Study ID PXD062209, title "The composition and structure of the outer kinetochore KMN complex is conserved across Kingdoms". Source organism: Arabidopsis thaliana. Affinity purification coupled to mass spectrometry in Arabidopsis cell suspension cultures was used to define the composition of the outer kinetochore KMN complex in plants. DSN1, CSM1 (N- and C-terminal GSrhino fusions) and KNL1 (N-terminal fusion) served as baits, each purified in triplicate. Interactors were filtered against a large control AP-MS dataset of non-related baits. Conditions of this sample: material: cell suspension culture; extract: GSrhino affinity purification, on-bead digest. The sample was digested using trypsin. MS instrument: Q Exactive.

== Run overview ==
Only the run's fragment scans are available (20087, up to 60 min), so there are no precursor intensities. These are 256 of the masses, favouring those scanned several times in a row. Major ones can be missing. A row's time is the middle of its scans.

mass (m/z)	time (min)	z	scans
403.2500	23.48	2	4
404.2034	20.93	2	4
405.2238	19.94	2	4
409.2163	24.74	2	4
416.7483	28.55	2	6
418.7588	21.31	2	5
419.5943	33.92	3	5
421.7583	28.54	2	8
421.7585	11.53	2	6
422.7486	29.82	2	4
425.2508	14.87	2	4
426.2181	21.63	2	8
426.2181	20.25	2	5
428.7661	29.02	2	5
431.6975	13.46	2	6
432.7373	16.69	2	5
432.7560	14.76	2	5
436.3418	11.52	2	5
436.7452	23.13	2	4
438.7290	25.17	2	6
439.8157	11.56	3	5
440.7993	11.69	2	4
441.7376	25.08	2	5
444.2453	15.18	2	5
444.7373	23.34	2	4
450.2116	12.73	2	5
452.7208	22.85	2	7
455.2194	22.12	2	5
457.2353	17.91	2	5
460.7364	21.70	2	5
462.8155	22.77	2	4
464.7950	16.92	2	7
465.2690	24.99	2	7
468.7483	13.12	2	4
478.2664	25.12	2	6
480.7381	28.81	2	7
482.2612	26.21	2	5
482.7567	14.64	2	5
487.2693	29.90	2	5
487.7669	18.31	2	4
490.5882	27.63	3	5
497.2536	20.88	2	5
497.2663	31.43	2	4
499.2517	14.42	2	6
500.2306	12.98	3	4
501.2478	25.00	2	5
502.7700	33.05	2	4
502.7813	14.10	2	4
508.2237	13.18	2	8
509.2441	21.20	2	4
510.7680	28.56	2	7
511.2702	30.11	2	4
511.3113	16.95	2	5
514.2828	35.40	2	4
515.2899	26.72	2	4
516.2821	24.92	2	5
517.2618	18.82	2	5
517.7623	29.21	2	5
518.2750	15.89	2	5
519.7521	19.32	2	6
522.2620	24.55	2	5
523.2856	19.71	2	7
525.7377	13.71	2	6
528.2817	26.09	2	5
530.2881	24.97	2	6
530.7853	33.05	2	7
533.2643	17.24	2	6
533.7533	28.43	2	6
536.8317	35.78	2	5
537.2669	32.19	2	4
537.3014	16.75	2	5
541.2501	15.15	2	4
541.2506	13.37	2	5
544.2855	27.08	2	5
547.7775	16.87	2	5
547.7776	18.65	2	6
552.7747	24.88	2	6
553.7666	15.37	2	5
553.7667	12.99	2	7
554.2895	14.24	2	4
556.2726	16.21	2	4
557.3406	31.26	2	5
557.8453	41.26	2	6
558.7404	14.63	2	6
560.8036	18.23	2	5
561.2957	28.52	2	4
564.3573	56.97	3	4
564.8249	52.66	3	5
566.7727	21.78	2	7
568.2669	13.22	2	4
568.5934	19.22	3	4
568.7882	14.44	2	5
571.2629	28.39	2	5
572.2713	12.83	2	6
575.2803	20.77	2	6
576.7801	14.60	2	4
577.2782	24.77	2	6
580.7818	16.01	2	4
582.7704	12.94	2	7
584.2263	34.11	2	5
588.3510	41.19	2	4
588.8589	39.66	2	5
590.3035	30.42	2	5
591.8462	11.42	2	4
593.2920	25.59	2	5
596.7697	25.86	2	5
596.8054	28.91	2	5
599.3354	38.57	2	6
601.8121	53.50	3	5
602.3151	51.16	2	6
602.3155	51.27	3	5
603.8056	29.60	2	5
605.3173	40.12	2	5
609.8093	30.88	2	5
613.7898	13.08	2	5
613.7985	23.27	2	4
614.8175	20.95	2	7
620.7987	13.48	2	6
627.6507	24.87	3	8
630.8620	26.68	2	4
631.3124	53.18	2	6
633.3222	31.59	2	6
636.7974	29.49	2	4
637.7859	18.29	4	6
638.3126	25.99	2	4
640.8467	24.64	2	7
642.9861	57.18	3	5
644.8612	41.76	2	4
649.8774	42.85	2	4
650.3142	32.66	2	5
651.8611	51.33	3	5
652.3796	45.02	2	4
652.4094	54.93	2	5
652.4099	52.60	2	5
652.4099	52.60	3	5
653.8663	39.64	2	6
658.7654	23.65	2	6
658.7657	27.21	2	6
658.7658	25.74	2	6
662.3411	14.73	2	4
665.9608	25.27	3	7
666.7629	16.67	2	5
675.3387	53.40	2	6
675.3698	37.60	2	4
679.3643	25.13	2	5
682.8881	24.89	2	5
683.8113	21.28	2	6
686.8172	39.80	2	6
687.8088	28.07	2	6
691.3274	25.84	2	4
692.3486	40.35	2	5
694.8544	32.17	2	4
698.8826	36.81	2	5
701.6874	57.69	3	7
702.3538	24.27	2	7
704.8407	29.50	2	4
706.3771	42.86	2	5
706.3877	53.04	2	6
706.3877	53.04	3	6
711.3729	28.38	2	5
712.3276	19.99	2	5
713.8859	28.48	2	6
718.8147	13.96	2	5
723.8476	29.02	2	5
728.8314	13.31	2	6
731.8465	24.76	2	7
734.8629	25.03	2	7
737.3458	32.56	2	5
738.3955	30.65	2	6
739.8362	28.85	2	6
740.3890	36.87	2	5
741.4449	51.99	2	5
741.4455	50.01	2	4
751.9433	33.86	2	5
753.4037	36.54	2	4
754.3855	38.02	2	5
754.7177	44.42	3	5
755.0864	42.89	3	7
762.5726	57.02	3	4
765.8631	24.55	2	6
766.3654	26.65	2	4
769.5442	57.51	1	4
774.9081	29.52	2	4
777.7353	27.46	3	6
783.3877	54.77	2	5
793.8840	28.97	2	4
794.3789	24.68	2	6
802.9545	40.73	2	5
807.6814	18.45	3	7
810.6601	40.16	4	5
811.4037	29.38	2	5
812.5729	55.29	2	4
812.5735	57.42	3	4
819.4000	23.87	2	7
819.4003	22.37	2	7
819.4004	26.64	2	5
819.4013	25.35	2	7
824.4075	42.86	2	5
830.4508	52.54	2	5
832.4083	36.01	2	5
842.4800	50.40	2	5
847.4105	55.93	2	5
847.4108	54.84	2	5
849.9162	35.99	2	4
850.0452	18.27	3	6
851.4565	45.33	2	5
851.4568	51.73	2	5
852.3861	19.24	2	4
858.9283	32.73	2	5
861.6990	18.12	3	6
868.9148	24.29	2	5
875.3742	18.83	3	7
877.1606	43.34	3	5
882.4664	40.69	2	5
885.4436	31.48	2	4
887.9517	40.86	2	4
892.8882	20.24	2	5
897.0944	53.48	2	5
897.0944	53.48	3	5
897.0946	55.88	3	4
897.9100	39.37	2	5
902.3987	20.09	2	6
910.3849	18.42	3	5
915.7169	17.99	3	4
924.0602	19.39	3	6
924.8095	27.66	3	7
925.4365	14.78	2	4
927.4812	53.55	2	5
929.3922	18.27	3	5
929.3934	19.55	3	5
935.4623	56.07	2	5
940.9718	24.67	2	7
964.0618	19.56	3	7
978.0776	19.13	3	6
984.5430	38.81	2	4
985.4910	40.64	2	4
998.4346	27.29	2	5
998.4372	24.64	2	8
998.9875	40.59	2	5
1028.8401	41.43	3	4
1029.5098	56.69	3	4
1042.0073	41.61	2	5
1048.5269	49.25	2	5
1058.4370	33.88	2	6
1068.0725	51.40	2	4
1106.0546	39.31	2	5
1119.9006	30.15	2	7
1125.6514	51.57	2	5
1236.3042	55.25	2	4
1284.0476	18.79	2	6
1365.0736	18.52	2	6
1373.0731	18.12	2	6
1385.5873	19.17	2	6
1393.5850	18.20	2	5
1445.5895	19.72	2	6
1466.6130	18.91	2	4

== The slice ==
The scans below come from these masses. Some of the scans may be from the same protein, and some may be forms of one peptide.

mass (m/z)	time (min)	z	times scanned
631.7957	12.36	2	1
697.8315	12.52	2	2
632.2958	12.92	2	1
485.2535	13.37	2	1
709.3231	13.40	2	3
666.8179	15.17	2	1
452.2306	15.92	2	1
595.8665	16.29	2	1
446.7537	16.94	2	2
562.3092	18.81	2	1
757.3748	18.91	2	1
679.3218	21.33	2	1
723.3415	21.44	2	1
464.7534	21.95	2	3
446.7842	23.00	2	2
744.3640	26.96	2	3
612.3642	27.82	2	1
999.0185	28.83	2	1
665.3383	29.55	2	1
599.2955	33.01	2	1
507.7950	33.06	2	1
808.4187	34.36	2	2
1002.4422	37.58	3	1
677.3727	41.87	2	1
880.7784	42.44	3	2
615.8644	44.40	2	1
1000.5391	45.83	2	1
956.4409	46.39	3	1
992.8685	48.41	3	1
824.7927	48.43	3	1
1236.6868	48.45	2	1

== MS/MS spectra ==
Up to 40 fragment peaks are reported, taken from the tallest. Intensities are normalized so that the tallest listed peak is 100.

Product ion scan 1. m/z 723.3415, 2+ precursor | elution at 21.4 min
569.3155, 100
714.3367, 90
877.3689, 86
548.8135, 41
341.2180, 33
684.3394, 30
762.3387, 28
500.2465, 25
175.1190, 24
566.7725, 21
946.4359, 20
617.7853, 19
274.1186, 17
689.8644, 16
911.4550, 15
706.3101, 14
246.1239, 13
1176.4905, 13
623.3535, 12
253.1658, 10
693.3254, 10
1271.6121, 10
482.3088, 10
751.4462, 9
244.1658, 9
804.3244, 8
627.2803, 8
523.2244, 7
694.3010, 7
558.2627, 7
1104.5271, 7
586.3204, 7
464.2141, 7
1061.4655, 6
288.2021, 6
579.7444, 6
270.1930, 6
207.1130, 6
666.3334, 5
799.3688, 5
Peptide candidates:
  IRDDFDDHGSLR (0.99)
From: FIP1[V]-like protein (FIPS5, F4KDH9)
Peak identities: y1 = 175.1190; b2-17 = 253.1658; b2 = 270.1930; y2 = 288.2021; b4 = 500.2465; y5 = 569.3155; b10(2+) = 579.7444; b11-18(2+) = 627.2803; y6-18 = 666.3334; y6 = 684.3394; p-18(2+) = 714.3367; b6 = 762.3387; y7 = 799.3688; b7 = 877.3689; y8 = 946.4359; y9 = 1061.4655; y10 = 1176.4905

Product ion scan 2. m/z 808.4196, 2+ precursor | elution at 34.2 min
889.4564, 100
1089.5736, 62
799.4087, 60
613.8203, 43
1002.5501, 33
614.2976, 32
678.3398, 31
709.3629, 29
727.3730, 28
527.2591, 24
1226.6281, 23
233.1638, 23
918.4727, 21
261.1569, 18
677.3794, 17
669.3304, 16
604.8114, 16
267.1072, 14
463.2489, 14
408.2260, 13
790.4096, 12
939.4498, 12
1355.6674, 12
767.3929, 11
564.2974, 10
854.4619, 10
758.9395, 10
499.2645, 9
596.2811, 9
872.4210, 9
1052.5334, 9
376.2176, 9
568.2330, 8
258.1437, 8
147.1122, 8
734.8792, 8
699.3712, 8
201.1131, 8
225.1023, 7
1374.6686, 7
Peptide candidates:
  FIEHSLPDLTSTQK (0.99)
From: Nuclear nucleic acid-binding protein C1D (At5g25080, A0A178UE81)
Peak identities: y1 = 147.1122; a2 = 233.1638; y2-17 = 258.1437; b2 = 261.1569; internal EH = 267.1072; y3 = 376.2176; y4 = 463.2489; a4 = 499.2645; b4 = 527.2591; y5 = 564.2974; b5-18 = 596.2811; y11-18(2+) = 604.8114; y11(2+) = 613.8203; b5 = 614.2976; y12-18(2+) = 669.3304; y6 = 677.3794; y12(2+) = 678.3398; b6-18 = 709.3629; b6 = 727.3730; y13(2+) = 734.8792; p-18(2+) = 799.4087; y8-17 = 872.4210; y8 = 889.4564; b8 = 939.4498; y9 = 1002.5501; b9 = 1052.5334; y10 = 1089.5736; y11 = 1226.6281; y12 = 1355.6674

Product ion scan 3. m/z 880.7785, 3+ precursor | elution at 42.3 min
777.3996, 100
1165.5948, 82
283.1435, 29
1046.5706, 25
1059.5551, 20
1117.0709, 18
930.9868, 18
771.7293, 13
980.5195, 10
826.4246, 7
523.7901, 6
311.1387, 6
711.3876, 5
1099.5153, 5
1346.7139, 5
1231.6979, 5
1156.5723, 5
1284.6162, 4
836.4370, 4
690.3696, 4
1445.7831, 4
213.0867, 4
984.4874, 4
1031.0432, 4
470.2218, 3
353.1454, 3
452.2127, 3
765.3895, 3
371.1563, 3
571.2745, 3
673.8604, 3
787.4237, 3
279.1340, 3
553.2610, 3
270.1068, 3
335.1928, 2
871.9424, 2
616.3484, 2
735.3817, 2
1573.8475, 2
Peptide candidates:
  YFPDGTVTWQVDGKPLTTGIETSK (0.99)
Peak identities: internal PD = 213.0867; internal PDG = 270.1068; a2 = 283.1435; b2 = 311.1387; y3 = 335.1928; internal PDGT = 371.1563; internal PDGTV = 470.2218; y10(2+) = 523.7901; internal PDGTVT = 571.2745; y12(2+) = 616.3484; y13(2+) = 673.8604; y7 = 735.3817; y22(3+) = 777.3996; y15(2+) = 787.4237; y23(3+) = 826.4246; y8 = 836.4370; y16-17(2+) = 871.9424; y17(2+) = 930.9868; y18(2+) = 980.5195; y19(2+) = 1031.0432; y10 = 1046.5706; y20(2+) = 1059.5551; y21(2+) = 1117.0709; y22(2+) = 1165.5948; y12 = 1231.6979; y13 = 1346.7139; y14 = 1445.7831; y15 = 1573.8475

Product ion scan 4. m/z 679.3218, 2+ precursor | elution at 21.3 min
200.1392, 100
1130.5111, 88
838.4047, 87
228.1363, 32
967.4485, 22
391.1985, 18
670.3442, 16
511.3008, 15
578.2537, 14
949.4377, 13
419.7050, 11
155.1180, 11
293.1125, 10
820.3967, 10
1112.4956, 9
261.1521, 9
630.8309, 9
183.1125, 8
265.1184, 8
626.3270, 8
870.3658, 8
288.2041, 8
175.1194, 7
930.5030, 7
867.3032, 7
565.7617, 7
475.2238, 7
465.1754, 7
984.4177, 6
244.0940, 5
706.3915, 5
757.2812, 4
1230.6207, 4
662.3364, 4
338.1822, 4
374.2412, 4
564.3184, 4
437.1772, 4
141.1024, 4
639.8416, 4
Peptide candidates:
  NIYEPDDHINK (0.99)
From: FIP1[V]-like protein (FIPS5, F4KDH9)
Peak identities: a2 = 200.1392; b2 = 228.1363; y2 = 261.1521; internal YE-28 = 265.1184; internal YE = 293.1125; y3 = 374.2412; b3 = 391.1985; y7(2+) = 419.7050; internal PDDH = 465.1754; y8-18(2+) = 475.2238; y4 = 511.3008; y9(2+) = 565.7617; y5 = 626.3270; y7-18 = 820.3967; y7 = 838.4047; y8-18 = 949.4377; y8 = 967.4485; b8 = 984.4177; y9-18 = 1112.4956; y9 = 1130.5111

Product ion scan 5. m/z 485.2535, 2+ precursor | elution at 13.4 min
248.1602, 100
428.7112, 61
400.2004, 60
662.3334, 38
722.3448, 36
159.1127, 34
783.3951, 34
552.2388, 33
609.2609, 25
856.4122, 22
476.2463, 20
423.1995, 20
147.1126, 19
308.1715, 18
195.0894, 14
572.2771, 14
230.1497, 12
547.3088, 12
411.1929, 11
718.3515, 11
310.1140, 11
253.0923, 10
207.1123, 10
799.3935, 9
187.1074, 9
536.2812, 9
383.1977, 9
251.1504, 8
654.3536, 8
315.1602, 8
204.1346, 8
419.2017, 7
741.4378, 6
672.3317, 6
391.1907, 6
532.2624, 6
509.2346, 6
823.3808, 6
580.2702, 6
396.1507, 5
Peptide candidates:
  IGHDLADTK (0.99)
From: FIP1[V]-like protein (FIPS5, F4KDH9)
Peak identities: y1 = 147.1126; internal GH = 195.0894; y2-18 = 230.1497; y2 = 248.1602; internal HD = 253.0923; b3 = 308.1715; internal GHD = 310.1140; y7-18(2+) = 391.1907; y7(2+) = 400.2004; b4 = 423.1995; y8(2+) = 428.7112; p-18(2+) = 476.2463; b5 = 536.2812; y5 = 547.3088; y6 = 662.3334; b7 = 722.3448; y7 = 799.3935; y8 = 856.4122

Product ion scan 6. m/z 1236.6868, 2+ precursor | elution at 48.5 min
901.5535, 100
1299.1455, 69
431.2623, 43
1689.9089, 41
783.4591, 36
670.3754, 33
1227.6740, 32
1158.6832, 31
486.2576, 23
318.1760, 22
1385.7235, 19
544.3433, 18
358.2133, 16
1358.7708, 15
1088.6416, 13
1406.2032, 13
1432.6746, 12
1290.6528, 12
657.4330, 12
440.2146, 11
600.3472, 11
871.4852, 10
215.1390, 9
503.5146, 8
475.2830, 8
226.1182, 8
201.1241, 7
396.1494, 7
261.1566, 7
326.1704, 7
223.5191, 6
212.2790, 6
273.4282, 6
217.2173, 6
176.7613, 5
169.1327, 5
Peptide candidates:
  KELDALLSDESLASVPFLILGNK (0.99)
From: Small COPII coat GTPase SAR1A (SAR1A, O04834)
Peak identities: internal LS = 201.1241; y2 = 261.1566; y3 = 318.1760; internal PFL = 358.2133; y4 = 431.2623; b4 = 486.2576; y5 = 544.3433; y6 = 657.4330; b6 = 670.3754; b7 = 783.4591; y8 = 901.5535; y11 = 1158.6832; p-18(2+) = 1227.6740; b13 = 1385.7235; y16 = 1689.9089

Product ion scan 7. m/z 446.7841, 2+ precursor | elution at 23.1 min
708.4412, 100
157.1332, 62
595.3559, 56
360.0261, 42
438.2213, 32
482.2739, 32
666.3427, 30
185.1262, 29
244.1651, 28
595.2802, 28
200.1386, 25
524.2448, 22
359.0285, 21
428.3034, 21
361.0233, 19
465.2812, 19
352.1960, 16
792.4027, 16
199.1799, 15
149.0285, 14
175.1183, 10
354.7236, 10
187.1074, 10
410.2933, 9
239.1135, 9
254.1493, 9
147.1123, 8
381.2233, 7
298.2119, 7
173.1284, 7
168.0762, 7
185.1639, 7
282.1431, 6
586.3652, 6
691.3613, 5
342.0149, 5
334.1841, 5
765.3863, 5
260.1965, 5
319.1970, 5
Peptide candidates:
  ALLLTHPK (0.99)
From: RNA exonuclease 4 (At3g15080, Q8LAA0)
Peak identities: y1 = 147.1123; a2 = 157.1332; b2 = 185.1262; internal TH = 239.1135; y2 = 244.1651; b3 = 298.2119; internal LTH-18 = 334.1841; internal LTH = 352.1960; y6(2+) = 354.7236; y3 = 381.2233; internal LLTH = 465.2812; y4 = 482.2739; y5 = 595.3559; y6 = 708.4412

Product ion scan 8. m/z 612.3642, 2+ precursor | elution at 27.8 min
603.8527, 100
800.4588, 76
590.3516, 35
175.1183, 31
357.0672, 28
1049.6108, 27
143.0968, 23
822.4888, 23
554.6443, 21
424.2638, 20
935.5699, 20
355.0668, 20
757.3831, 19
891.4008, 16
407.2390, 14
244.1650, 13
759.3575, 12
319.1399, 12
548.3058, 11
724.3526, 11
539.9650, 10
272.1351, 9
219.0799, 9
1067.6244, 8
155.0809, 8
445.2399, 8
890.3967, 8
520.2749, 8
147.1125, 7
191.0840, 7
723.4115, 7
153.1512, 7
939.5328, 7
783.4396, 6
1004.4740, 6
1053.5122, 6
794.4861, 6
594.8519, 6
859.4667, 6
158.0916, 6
Peptide candidates:
  GPLRPTTVLNR (0.99)
From: Nuclear nucleic acid-binding protein C1D (At5g25080, A0A178UE81)
Peak identities: b2 = 155.0809; y1-17 = 158.0916; y1 = 175.1183; y2-17 = 272.1351; b4-17 = 407.2390; b4 = 424.2638; p-17(2+) = 603.8527; b7 = 723.4115; y7-17 = 783.4396; a8 = 794.4861; y7 = 800.4588; b8 = 822.4888; b9 = 935.5699; y8-17 = 939.5328; b10 = 1049.6108

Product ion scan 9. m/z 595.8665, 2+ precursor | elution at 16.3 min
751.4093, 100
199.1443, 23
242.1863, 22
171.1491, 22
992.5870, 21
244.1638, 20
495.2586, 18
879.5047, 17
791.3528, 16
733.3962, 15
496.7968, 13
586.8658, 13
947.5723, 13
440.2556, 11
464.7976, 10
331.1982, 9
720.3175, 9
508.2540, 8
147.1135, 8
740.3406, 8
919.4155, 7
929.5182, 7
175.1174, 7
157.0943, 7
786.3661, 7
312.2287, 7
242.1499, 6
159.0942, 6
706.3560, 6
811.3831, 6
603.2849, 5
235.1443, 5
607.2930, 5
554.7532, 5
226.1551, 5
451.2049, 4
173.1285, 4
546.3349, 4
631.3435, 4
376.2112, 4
Peptide candidates:
  VVLKPVSHSPK (0.99)
From: Protein CLMP1 (CLMP1, O48802)
Peak identities: y1 = 147.1135; a2 = 171.1491; b2 = 199.1443; y2-18 = 226.1551; internal LK = 242.1863; y2 = 244.1638; b3 = 312.2287; y3 = 331.1982; y7(2+) = 376.2112; y8(2+) = 440.2556; y9(2+) = 496.7968; internal PVSHS = 508.2540; y10(2+) = 546.3349; p-18(2+) = 586.8658; y7-18 = 733.3962; y7 = 751.4093; y8 = 879.5047; b9 = 947.5723; y9 = 992.5870

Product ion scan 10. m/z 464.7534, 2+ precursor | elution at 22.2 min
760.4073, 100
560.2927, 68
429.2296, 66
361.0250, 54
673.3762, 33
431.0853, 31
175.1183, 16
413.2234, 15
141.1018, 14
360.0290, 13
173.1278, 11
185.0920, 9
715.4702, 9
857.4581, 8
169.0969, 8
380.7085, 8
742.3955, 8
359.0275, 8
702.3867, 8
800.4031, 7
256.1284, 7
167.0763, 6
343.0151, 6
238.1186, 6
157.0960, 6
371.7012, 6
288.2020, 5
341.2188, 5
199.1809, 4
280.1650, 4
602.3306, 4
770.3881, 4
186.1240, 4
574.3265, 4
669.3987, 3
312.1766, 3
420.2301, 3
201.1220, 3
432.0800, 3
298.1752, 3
Peptide candidates:
  APSIFTHR (0.99)
From: Small ribosomal subunit protein eS1z (RPS3AA, Q9CAV0)
Peak identities: a2 = 141.1018; internal PS-28 = 157.0960; b2 = 169.0969; internal SI-28 = 173.1278; y1 = 175.1183; internal PS = 185.0920; internal SI = 201.1220; b3-18 = 238.1186; b3 = 256.1284; internal PSI-18 = 280.1650; internal PSI = 298.1752; y2 = 312.1766; y6-18(2+) = 371.7012; y6(2+) = 380.7085; y3 = 413.2234; y7-18(2+) = 420.2301; y7(2+) = 429.2296; y4 = 560.2927; y5 = 673.3762; y6-18 = 742.3955; y6 = 760.4073; y7 = 857.4581

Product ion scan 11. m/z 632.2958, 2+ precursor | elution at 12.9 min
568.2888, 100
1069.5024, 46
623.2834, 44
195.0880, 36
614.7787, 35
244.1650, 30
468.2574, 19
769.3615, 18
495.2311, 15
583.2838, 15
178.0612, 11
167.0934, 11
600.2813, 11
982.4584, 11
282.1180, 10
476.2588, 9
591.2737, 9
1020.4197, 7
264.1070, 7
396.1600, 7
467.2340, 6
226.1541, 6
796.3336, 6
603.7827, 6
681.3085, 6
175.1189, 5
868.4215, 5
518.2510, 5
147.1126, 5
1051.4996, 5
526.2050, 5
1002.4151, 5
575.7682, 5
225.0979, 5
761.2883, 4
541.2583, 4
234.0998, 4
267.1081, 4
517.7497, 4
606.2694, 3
Peptide candidates:
  GHSNVWN[Deamidated]SHPK (0.99)
From: Small ribosomal subunit protein uS14z/uS14y/uS14x (RPS29A, Q680P8)
Peak identities: y1 = 147.1126; a2 = 167.0934; b2 = 195.0880; internal HS = 225.0979; y2-18 = 226.1541; y2 = 244.1650; b3-18 = 264.1070; b3 = 282.1180; b4 = 396.1600; a5 = 467.2340; y4 = 468.2574; b5 = 495.2311; internal WN[Deamidated]SH = 526.2050; y5 = 583.2838; y10(2+) = 603.7827; p-18(2+) = 623.2834; b6 = 681.3085; y6 = 769.3615; b7 = 796.3336; y7 = 868.4215; y8 = 982.4584; b9-18 = 1002.4151; b9 = 1020.4197; y9-18 = 1051.4996; y9 = 1069.5024

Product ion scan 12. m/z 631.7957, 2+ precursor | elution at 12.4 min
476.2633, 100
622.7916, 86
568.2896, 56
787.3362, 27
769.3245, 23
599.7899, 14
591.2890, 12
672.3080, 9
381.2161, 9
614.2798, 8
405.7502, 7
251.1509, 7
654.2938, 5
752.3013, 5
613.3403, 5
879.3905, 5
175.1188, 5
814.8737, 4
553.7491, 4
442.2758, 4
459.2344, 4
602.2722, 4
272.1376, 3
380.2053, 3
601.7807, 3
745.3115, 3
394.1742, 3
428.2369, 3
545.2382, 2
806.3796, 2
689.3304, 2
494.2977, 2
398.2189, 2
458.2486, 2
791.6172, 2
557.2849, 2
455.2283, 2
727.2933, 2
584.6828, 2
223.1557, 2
Peptide candidates:
  RDREDDPGFR (0.90)
From: FIP1[V]-like protein (FIPS5, F4KDH9)
Peak identities: y1 = 175.1188; b2 = 272.1376; b6(2+) = 394.1742; b3 = 428.2369; y4-17 = 459.2344; y4 = 476.2633; y9-17(2+) = 545.2382; y9(2+) = 553.7491; b4 = 557.2849; y5 = 591.2890; p-18(2+) = 622.7916; b5-18 = 654.2938; b5 = 672.3080; b6-18 = 769.3245; b6 = 787.3362

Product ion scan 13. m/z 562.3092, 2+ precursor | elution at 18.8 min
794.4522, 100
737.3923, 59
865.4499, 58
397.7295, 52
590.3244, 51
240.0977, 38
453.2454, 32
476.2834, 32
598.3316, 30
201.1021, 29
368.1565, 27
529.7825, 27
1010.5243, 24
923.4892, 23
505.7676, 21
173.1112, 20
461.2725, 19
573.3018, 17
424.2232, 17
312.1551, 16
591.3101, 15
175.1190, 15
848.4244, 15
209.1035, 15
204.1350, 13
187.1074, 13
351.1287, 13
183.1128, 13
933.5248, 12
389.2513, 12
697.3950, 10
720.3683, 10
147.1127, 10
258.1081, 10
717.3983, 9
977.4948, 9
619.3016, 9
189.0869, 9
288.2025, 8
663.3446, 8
Peptide candidates:
  LSEPVHGSIGK (0.99)
From: FIP1[V]-like protein (FIPS5, F4KDH9)
Peak identities: y1 = 147.1127; b2-18 = 183.1128; y2-17 = 187.1074; y2 = 204.1350; b3-18 = 312.1551; y8(2+) = 397.7295; y9-18(2+) = 453.2454; y5 = 461.2725; y10(2+) = 505.7676; y6 = 598.3316; b6 = 663.3446; y7 = 697.3950; b7 = 720.3683; y8 = 794.4522; y9 = 923.4892; b10 = 977.4948; y10 = 1010.5243

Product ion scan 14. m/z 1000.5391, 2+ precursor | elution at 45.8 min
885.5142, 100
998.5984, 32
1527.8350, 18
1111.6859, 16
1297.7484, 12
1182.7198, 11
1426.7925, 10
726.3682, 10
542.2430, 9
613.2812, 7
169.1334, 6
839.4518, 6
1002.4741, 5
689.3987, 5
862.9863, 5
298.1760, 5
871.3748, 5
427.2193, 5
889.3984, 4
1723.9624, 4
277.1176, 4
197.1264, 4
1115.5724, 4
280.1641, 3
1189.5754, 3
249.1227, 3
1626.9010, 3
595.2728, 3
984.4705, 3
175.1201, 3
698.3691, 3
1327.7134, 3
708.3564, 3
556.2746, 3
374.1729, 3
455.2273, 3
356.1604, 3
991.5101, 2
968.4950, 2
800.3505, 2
Peptide candidates:
  EFPVTEDALLPVGTSLGVR (0.99)
From: Large ribosomal subunit protein uL3m (RPL3B, Q9LRN8)
Peak identities: y1 = 175.1201; a2 = 249.1227; b2 = 277.1176; internal PVT-18 = 280.1641; internal PVT = 298.1760; b3-18 = 356.1604; b3 = 374.1729; internal PVTE = 427.2193; b4-18 = 455.2273; internal PVTED = 542.2430; b5-18 = 556.2746; internal PVTEDA = 613.2812; y7 = 689.3987; b7-18 = 800.3505; b8-18 = 871.3748; y9 = 885.5142; b8 = 889.3984; b9-18 = 984.4705; y10 = 998.5984; b9 = 1002.4741; y11 = 1111.6859; b10 = 1115.5724; y12 = 1182.7198; y13 = 1297.7484; y14 = 1426.7925; y15 = 1527.8350; y16 = 1626.9010; y17 = 1723.9624

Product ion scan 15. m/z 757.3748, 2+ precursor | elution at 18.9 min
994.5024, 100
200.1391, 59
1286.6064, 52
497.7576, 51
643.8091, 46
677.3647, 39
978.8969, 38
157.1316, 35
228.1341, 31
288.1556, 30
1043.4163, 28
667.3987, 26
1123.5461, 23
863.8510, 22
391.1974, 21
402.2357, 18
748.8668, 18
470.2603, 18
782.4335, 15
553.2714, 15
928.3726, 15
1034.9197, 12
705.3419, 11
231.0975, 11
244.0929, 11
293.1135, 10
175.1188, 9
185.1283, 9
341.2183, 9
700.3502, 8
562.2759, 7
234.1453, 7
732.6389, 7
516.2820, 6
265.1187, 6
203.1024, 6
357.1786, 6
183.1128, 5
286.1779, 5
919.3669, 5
Compared with scan 4, this peptide measures about 156.11 Da heavier. Shared peaks include scan 4's b2 and b3. Moved by the same mass, divided by the ion's charge: scan 4's y4 to 667.3987 (y5 here), y7 to 994.5024 (y8 here), y7(2+) to 497.7576 (y8(2+) here), y8 to 1123.5461 (y9 here), y9 to 1286.6064 (y10 here).
Peptide candidates:
  NIYEPDDHINKR (0.99)
From: FIP1[V]-like protein (FIPS5, F4KDH9)
Peak identities: y1 = 175.1188; a2 = 200.1391; b2 = 228.1341; internal YE-28 = 265.1187; internal YE = 293.1135; b3 = 391.1974; y8(2+) = 497.7576; y9-18(2+) = 553.2714; y9(2+) = 562.2759; y10(2+) = 643.8091; y5 = 667.3987; y11(2+) = 700.3502; y8 = 994.5024; y9 = 1123.5461; y10 = 1286.6064

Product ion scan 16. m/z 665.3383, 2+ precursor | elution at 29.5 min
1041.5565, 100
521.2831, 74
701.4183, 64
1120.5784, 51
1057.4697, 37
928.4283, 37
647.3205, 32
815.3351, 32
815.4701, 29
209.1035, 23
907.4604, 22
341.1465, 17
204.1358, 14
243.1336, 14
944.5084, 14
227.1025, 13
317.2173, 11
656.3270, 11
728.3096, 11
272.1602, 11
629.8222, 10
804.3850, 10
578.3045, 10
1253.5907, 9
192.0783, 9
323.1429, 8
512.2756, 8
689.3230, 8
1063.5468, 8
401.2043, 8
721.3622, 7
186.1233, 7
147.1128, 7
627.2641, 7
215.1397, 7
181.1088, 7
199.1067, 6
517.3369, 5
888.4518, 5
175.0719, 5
Peptide candidates:
  SSNPENPSSILGK (0.99)
From: RNA exonuclease 4 (At3g15080, Q8LAA0)
Peak identities: y1 = 147.1128; b2 = 175.0719; y2-18 = 186.1233; internal PE-28 = 199.1067; y2 = 204.1358; internal PE = 227.1025; y3 = 317.2173; internal NPE = 341.1465; y10-18(2+) = 512.2756; y5 = 517.3369; y10(2+) = 521.2831; y11(2+) = 578.3045; p-18(2+) = 656.3270; y7 = 701.4183; y8 = 815.4701; y9 = 944.5084; y10 = 1041.5565

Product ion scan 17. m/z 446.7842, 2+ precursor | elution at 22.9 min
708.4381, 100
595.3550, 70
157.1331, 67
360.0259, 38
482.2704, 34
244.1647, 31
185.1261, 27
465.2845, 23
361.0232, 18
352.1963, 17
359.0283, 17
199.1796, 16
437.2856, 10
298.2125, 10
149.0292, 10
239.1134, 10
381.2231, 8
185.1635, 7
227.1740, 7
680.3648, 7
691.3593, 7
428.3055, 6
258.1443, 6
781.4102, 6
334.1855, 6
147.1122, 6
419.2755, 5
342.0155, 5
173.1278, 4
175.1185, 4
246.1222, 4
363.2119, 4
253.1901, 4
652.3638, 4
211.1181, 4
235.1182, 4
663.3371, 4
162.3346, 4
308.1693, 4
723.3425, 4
The same precursor as scan 7 and at about the same time. Shared peaks include scan 7's b2, b3, y1, y2, y3, y4, y5 and y6.
Peptide candidates:
  ALLLTHPK (0.99)
From: RNA exonuclease 4 (At3g15080, Q8LAA0)
Peak identities: y1 = 147.1122; a2 = 157.1331; b2 = 185.1261; internal LL-28 = 199.1796; internal TH-28 = 211.1181; internal LL = 227.1740; internal HP = 235.1182; internal TH = 239.1134; y2 = 244.1647; b3 = 298.2125; internal LTH-18 = 334.1855; internal LTH = 352.1963; y3-18 = 363.2119; y3 = 381.2231; y4 = 482.2704; y5 = 595.3550; y6 = 708.4381

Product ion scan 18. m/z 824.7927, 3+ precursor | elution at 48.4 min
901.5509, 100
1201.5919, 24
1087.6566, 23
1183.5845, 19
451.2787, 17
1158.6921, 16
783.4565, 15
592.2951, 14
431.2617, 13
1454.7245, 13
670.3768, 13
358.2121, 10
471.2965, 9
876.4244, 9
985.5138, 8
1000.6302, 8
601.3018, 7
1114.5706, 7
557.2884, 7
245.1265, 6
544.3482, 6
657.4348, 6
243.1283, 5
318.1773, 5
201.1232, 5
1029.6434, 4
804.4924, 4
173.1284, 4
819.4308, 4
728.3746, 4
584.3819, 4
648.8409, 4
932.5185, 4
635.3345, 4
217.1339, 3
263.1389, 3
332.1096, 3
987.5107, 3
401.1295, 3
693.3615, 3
The same neutral mass as scan 6, at another charge and at about the same time. Recurring here: scan 6's b6, b7, y3, y4, y5, y6, y8 and y11.
Peptide candidates:
  KELDALLSDESLASVPFLILGNK (0.99)
From: Small COPII coat GTPase SAR1A (SAR1A, O04834)
Peak identities: internal LS-28 = 173.1284; internal LS = 201.1232; internal PF-28 = 217.1339; internal PF = 245.1265; y3 = 318.1773; internal SDE = 332.1096; internal PFL = 358.2121; y4 = 431.2617; y8(2+) = 451.2787; internal PFLI = 471.2965; y5 = 544.3482; b5 = 557.2884; internal PFLIL = 584.3819; b11-18(2+) = 592.2951; b11(2+) = 601.3018; b12-18(2+) = 648.8409; y6 = 657.4348; b6 = 670.3768; b13(2+) = 693.3615; b14-17(2+) = 728.3746; b7 = 783.4565; y7 = 804.4924; y8 = 901.5509; b9 = 985.5138; y9 = 1000.6302; y10 = 1087.6566; b10 = 1114.5706; y11 = 1158.6921; b11-18 = 1183.5845; b11 = 1201.5919; b14-18 = 1454.7245

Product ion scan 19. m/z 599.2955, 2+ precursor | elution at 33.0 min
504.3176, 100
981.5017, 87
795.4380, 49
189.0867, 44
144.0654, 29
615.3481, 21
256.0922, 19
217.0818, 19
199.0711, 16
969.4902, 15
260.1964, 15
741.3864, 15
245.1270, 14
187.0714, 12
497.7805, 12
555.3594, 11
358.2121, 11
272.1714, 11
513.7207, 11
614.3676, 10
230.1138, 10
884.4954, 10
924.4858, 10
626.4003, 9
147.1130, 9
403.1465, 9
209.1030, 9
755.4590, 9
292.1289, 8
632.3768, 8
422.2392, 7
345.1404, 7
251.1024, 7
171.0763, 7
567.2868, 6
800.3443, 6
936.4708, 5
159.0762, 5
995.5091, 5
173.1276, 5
Peptide candidates:
  DTGEYQPFLK (0.99)
From: RNA exonuclease 4 (At3g15080, Q8LAA0)
Peak identities: y1 = 147.1130; internal TG = 159.0762; internal GE = 187.0714; a2 = 189.0867; b2-18 = 199.0711; b2 = 217.0818; internal PF = 245.1270; b3-18 = 256.0922; y2 = 260.1964; internal YQ = 292.1289; internal PFL = 358.2121; b4 = 403.1465; y4 = 504.3176; y5-17 = 615.3481; y5 = 632.3768; y6 = 795.4380; y7 = 924.4858; y8 = 981.5017

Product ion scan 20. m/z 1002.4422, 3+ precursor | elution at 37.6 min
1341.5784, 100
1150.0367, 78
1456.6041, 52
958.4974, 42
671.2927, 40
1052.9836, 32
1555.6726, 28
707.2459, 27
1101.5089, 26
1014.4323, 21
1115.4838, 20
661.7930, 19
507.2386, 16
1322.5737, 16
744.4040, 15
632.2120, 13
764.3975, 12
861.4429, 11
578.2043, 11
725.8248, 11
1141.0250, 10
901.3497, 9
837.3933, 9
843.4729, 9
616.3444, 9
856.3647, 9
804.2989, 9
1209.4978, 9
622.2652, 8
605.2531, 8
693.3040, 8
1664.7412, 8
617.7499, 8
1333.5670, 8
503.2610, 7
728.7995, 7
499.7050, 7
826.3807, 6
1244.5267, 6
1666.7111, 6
Peptide candidates: unidentified

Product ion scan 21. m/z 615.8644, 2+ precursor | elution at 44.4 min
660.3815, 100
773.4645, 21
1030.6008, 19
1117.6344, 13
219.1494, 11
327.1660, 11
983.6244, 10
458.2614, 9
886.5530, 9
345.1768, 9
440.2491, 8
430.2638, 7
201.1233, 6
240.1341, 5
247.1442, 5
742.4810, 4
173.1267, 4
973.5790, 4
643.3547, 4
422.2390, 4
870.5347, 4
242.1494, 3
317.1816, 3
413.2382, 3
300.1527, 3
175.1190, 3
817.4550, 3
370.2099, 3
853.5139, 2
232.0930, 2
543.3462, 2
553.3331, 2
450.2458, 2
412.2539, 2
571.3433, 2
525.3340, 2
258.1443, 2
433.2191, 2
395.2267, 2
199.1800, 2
Peptide candidates:
  LSGSLIPIFQR (0.99)
From: Transcription or splicing factor-like protein (Q9LHC3)
Peak identities: a2 = 173.1267; y1 = 175.1190; b2 = 201.1233; internal SGS = 232.0930; b3-18 = 240.1341; b3 = 258.1443; a4 = 317.1816; b4-18 = 327.1660; b4 = 345.1768; a5 = 430.2638; y3-17 = 433.2191; b5-18 = 440.2491; y3 = 450.2458; b5 = 458.2614; a6 = 543.3462; b6-18 = 553.3331; b6 = 571.3433; y5-17 = 643.3547; y5 = 660.3815; y6 = 773.4645; y7 = 886.5530; y8 = 973.5790; y9 = 1030.6008; y10 = 1117.6344

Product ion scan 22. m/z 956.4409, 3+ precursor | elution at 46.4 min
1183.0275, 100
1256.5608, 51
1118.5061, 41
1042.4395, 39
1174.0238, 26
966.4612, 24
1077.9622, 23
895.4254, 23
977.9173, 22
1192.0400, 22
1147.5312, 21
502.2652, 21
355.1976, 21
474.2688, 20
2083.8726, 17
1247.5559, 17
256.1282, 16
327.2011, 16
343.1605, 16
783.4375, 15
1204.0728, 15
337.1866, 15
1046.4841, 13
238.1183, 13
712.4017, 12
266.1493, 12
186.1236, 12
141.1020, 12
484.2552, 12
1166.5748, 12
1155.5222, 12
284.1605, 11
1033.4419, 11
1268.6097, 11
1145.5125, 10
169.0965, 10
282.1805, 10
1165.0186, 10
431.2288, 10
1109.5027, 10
Peptide candidates: no peptide assigned

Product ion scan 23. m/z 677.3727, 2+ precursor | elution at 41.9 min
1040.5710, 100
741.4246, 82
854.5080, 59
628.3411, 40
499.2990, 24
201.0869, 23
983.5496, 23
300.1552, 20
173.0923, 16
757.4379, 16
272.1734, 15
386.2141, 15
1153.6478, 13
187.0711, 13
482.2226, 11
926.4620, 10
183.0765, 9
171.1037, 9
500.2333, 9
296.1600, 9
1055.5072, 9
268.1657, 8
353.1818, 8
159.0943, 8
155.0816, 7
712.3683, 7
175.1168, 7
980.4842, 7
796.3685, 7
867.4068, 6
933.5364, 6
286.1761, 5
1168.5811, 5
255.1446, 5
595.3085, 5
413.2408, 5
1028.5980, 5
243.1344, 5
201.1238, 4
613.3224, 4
Peptide candidates:
  EAIGEILELNPR (0.99)
From: Transcription or splicing factor-like protein (Q9LHC3)
Peak identities: a2 = 173.0923; y1 = 175.1168; b2-18 = 183.0765; internal GE = 187.0711; b2 = 201.0869; internal EI = 243.1344; y2-17 = 255.1446; y2 = 272.1734; a3 = 286.1761; b3-18 = 296.1600; internal IGE = 300.1552; b4-18 = 353.1818; y3 = 386.2141; internal IGEI = 413.2408; b5-18 = 482.2226; y4 = 499.2990; b5 = 500.2333; b6-18 = 595.3085; b6 = 613.3224; y5 = 628.3411; y6 = 741.4246; y7 = 854.5080; y8 = 983.5496; y9 = 1040.5710; y10 = 1153.6478

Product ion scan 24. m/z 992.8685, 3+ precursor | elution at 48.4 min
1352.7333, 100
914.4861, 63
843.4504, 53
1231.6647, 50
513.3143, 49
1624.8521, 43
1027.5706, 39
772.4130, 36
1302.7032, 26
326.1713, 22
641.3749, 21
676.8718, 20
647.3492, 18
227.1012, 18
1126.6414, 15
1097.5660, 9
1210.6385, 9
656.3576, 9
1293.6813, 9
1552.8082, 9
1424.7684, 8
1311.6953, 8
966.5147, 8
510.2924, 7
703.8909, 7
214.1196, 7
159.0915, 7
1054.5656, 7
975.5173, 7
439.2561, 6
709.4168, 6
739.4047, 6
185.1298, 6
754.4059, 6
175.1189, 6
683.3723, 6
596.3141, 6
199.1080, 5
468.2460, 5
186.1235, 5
Peptide candidates:
  ELKPQLEQMLTLAEPEVLAAMQPLQR (0.99)
From: Nuclear nucleic acid-binding protein C1D (At5g25080, A0A178UE81)
Peak identities: y1 = 175.1189; internal LA = 185.1298; internal EP-28 = 199.1080; internal EP = 227.1012; internal PEV = 326.1713; internal PEVL = 439.2561; internal PQLE = 468.2460; internal PEVLA = 510.2924; y4 = 513.3143; y5 = 641.3749; b11-18(2+) = 647.3492; b11(2+) = 656.3576; y12(2+) = 676.8718; b12-18(2+) = 703.8909; b6 = 709.4168; b13-18(2+) = 739.4047; y6 = 772.4130; y7 = 843.4504; y8 = 914.4861; b8 = 966.5147; b17(2+) = 975.5173; y9 = 1027.5706; b9 = 1097.5660; y10 = 1126.6414; b10 = 1210.6385; b11-18 = 1293.6813; b11 = 1311.6953; y12 = 1352.7333; b12 = 1424.7684; y14 = 1552.8082; b14 = 1624.8521

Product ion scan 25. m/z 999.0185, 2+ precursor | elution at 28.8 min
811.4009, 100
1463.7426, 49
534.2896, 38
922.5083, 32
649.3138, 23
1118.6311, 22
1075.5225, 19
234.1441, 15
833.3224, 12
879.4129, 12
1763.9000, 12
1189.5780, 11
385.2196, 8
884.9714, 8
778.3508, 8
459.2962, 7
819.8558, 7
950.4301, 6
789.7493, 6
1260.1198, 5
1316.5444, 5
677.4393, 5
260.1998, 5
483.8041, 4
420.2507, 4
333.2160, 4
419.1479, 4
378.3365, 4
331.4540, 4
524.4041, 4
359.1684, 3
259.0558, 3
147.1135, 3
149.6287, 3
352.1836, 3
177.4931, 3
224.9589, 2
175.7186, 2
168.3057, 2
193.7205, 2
Peptide candidates:
  VERPQVVNPVTEN[Deamidated]GGSVSK (0.99)
From: Protein CLMP1 (CLMP1, O48802)
Peak identities: y1 = 147.1135; y2 = 234.1441; y3 = 333.2160; b3 = 385.2196; y4 = 420.2507; y6 = 534.2896; y7 = 649.3138; y8 = 778.3508; y9 = 879.4129; y17(2+) = 884.9714; b8 = 922.5083; y11 = 1075.5225; b10 = 1118.6311; y12 = 1189.5780; b13 = 1463.7426; b17 = 1763.9000

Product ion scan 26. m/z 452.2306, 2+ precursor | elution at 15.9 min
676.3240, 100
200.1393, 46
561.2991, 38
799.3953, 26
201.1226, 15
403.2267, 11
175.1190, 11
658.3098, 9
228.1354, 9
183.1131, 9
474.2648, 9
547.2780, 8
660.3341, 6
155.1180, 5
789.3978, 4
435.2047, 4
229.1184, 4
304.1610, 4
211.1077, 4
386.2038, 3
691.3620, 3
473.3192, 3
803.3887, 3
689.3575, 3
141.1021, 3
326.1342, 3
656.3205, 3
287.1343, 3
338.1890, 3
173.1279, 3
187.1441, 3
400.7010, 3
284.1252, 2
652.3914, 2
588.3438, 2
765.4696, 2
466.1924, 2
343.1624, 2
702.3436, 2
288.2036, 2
Peptide candidates:
  NLDSAVER (0.99)
From: Protein CLMP1 (CLMP1, O48802)
Peak identities: y1 = 175.1190; a2 = 200.1393; internal LD-28 = 201.1226; b2-17 = 211.1077; b2 = 228.1354; internal LD = 229.1184; y2-17 = 287.1343; y2 = 304.1610; b3-17 = 326.1342; b3 = 343.1624; y3-17 = 386.2038; y3 = 403.2267; y4 = 474.2648; y5 = 561.2991; y6-18 = 658.3098; y6 = 676.3240; y7 = 789.3978

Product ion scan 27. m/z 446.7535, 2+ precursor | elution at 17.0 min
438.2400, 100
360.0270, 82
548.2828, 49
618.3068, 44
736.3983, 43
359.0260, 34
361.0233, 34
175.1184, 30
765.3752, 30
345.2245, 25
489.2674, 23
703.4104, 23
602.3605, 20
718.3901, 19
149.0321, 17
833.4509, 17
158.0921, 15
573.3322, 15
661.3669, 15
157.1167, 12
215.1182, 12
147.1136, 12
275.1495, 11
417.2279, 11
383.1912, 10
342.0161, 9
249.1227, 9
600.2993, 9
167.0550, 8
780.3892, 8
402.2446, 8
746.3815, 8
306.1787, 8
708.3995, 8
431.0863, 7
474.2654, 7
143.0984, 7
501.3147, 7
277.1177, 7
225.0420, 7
Peptide candidates:
  RYVEIGR (0.99)
From: Large ribosomal subunit protein eL14y (RPL14B, Q9T043)
Peak identities: y1-17 = 158.0921; y1 = 175.1184; y3 = 345.2245; p-17(2+) = 438.2400; y4 = 474.2654; b4 = 548.2828; y5 = 573.3322; b5 = 661.3669; b6 = 718.3901; y6 = 736.3983

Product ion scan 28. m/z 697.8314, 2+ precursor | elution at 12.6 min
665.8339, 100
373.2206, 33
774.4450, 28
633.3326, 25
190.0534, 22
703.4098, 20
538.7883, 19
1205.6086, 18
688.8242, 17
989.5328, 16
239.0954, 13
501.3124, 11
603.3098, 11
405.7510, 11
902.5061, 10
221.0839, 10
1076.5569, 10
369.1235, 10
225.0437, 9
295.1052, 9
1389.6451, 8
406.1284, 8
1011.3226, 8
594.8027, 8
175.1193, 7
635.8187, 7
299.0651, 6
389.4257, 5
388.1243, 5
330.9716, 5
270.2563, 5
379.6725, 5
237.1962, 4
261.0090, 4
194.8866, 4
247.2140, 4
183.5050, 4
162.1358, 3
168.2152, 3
Peptide candidates:
  [Acetyl]-M[Oxidation]ESSQATTKPTR (0.99)
From: Probable histone H2A.5 (At5g27670, Q94F49)
Peak identities: y1 = 175.1193; b1 = 190.0534; y3 = 373.2206; b3 = 406.1284; y4 = 501.3124; y10(2+) = 538.7883; y11-17(2+) = 594.8027; y11(2+) = 603.3098; p-64(2+) = 665.8339; p-18(2+) = 688.8242; y6 = 703.4098; y7 = 774.4450; y8 = 902.5061; y9 = 989.5328; y11 = 1205.6086

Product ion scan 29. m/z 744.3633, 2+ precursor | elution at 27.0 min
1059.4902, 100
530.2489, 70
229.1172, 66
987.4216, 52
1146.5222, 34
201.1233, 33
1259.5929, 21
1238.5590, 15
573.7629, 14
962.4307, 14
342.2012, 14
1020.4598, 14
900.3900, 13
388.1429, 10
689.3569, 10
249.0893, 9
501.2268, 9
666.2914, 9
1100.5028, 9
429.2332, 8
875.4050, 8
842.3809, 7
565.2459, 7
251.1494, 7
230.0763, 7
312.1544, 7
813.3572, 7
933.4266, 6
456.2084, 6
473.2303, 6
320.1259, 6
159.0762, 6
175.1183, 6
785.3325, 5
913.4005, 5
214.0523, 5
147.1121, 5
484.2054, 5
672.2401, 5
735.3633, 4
Peptide candidates:
  VELSPSDENEIQK (0.99)
From: Transcription or splicing factor-like protein (Q9LHC3)
Peak identities: y1 = 147.1121; a2 = 201.1233; b2 = 229.1172; b3 = 342.2012; b4 = 429.2332; y9(2+) = 530.2489; y10-17(2+) = 565.2459; y10(2+) = 573.7629; internal PSDENE = 672.2401; p-18(2+) = 735.3633; y7 = 875.4050; y8 = 962.4307; y9 = 1059.4902; y10 = 1146.5222
Probably co-isolated: SADNISSFTSTDDK (2+), giving b2 = 159.0762; b4 = 388.1429; b5 = 501.2268; y6 = 666.2914; y7 = 813.3572; y8 = 900.3900; y9 = 987.4216; y10 = 1100.5028

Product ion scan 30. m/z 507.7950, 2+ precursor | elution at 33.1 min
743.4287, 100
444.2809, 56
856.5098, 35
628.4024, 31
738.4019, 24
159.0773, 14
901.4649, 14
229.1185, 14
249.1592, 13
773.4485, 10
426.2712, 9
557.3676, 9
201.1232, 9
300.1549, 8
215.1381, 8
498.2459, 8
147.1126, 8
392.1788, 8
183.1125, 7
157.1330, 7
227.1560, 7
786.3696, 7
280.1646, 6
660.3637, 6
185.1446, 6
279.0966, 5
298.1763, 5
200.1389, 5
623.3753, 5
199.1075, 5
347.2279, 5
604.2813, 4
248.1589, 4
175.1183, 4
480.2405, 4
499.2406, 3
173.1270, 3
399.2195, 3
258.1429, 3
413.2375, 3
Peptide candidates:
  SAIDALPTVK (0.99)
From: E3 ubiquitin-protein ligase RING1-like (At3g19950, Q8LPN7)
Peak identities: y1 = 147.1126; b2 = 159.0773; internal TV-28 = 173.1270; internal TV-18 = 183.1125; internal PT = 199.1075; internal TV = 201.1232; internal ID = 229.1185; internal PTV-18 = 280.1646; internal PTV = 298.1763; internal AID = 300.1549; y3 = 347.2279; internal IDAL = 413.2375; y4-18 = 426.2712; y4 = 444.2809; y5 = 557.3676; y6 = 628.4024; y7 = 743.4287; y8 = 856.5098
Probably co-isolated: LYDYLVTK (2+), giving y2 = 248.1589; b3 = 392.1788; y5 = 623.3753; y6 = 738.4019; y7 = 901.4649

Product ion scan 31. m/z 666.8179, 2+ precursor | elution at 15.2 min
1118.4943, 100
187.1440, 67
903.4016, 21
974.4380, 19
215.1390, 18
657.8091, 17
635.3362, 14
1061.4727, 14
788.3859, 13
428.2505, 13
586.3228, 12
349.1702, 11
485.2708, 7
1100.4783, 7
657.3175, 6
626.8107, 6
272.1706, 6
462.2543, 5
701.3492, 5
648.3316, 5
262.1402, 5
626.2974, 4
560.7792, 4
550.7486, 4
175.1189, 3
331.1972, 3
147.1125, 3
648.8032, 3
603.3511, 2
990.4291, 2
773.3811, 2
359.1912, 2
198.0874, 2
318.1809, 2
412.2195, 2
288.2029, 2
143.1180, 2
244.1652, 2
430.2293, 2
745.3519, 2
Peptide candidates:
  TLGSADSDTGPPSK (0.99)
From: Transcription or splicing factor-like protein (Q9LHC3)
Peak identities: y1 = 147.1125; a2 = 187.1440; b2 = 215.1390; a3 = 244.1652; y3 = 331.1972; b4 = 359.1912; b5-18 = 412.2195; y4 = 428.2505; b5 = 430.2293; y5 = 485.2708; y12-18(2+) = 550.7486; y6 = 586.3228; p-18(2+) = 657.8091; y7 = 701.3492; y9 = 903.4016; y10 = 974.4380; y11 = 1061.4727; y12-18 = 1100.4783; y12 = 1118.4943

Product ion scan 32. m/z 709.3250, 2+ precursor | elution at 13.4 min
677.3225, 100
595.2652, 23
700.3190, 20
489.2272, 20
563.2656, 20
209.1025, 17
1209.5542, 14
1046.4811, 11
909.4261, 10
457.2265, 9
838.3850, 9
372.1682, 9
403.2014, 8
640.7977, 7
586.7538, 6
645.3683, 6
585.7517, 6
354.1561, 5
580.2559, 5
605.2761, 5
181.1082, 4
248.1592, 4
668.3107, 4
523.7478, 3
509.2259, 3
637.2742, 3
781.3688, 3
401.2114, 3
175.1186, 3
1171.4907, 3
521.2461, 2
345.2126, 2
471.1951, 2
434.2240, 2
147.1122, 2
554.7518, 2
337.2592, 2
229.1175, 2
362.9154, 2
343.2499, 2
Peptide candidates:
  HAYHAGPYSGETK (0.99)
From: Organic solute transporter ostalpha protein (DUF300) (C24_LOCUS18763, A0A5S9XUW8)
Peak identities: y1 = 147.1122; a2 = 181.1082; b2 = 209.1025; y2 = 248.1592; b3-18 = 354.1561; b3 = 372.1682; y4 = 434.2240; b4 = 509.2259; y10(2+) = 523.7478; b5 = 580.2559; b11(2+) = 585.7517; y11(2+) = 605.2761; b6 = 637.2742; y12(2+) = 640.7977; p-18(2+) = 700.3190; y7 = 781.3688; y8 = 838.3850; y9 = 909.4261; y10 = 1046.4811; y11 = 1209.5542

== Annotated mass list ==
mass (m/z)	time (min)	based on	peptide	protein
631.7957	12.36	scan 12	RDREDDPGFR	FIPS5
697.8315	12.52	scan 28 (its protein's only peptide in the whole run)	[Acetyl]-M[Oxidation]ESSQATTKPTR	At5g27670 (rests on one peptide)
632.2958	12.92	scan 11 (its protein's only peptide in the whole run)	GHSNVWN[Deamidated]SHPK	RPS29A (rests on one peptide)
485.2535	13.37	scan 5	IGHDLADTK	FIPS5
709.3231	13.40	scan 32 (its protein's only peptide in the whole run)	HAYHAGPYSGETK	Organic solute transporter ostalpha protein (DUF300) (A0A5S9XUW8) (rests on one peptide)
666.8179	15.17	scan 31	TLGSADSDTGPPSK	Transcription or splicing factor-like protein (Q9LHC3)
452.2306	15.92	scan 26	NLDSAVER	CLMP1
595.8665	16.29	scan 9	VVLKPVSHSPK	CLMP1
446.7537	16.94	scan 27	RYVEIGR	RPL14B
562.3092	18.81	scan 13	LSEPVHGSIGK	FIPS5
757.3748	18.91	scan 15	NIYEPDDHINKR	FIPS5
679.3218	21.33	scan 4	NIYEPDDHINK	FIPS5
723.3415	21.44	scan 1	IRDDFDDHGSLR	FIPS5
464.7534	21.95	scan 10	APSIFTHR	RPS3AA
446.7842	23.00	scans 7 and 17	ALLLTHPK	RNA exonuclease 4 (Q8LAA0)
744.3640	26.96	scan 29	VELSPSDENEIQK	Transcription or splicing factor-like protein (Q9LHC3)
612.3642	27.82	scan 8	GPLRPTTVLNR	Nuclear nucleic acid-binding protein C1D (A0A178UE81)
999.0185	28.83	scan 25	VERPQVVNPVTEN[Deamidated]GGSVSK	CLMP1
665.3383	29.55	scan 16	SSNPENPSSILGK	RNA exonuclease 4 (Q8LAA0)
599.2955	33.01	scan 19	DTGEYQPFLK	RNA exonuclease 4 (Q8LAA0)
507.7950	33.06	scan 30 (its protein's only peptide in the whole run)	SAIDALPTVK	At3g19950 (rests on one peptide)
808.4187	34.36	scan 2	FIEHSLPDLTSTQK	Nuclear nucleic acid-binding protein C1D (A0A178UE81)
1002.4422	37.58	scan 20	unknown	-
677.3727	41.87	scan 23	EAIGEILELNPR	Transcription or splicing factor-like protein (Q9LHC3)
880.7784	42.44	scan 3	YFPDGTVTWQVDGKPLTTGIETSK	-
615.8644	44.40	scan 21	LSGSLIPIFQR	Transcription or splicing factor-like protein (Q9LHC3)
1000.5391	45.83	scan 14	EFPVTEDALLPVGTSLGVR	RPL3B
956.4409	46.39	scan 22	unknown	-
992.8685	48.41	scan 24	ELKPQLEQMLTLAEPEVLAAMQPLQR	Nuclear nucleic acid-binding protein C1D (A0A178UE81)
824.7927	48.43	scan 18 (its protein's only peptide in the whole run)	KELDALLSDESLASVPFLILGNK	SAR1A (rests on one peptide)
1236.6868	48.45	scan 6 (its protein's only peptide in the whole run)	KELDALLSDESLASVPFLILGNK	SAR1A (rests on one peptide)

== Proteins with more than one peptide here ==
- Scans 1, 4, 5, 12, 13 and 15: 6 peptides of FIP1[V]-like protein (FIPS5, F4KDH9). These scans cover residues 736-745, 775-786, 833-844, 1093-1103 and 1112-1120 of its 1196 residues.
- Scans 2, 8 and 24: 3 peptides of Nuclear nucleic acid-binding protein C1D (At5g25080, A0A178UE81). These scans cover residues 33-58, 112-122 and 128-141 of its 217 residues.
- Scans 7, 16, 17 and 19: 3 peptides of RNA exonuclease 4 (At3g15080, Q8LAA0). These scans cover residues 42-54, 173-180 and 185-194 of its 275 residues.
- Scans 9, 25 and 26: 3 peptides of Protein CLMP1 (CLMP1, O48802). These scans cover residues 231-249, 255-265 and 708-715 of its 751 residues.
- Scans 21, 23, 29 and 31: 4 peptides of Transcription or splicing factor-like protein (Q9LHC3). These scans cover residues 25-35, 39-52, 110-121 and 194-206 of its 617 residues.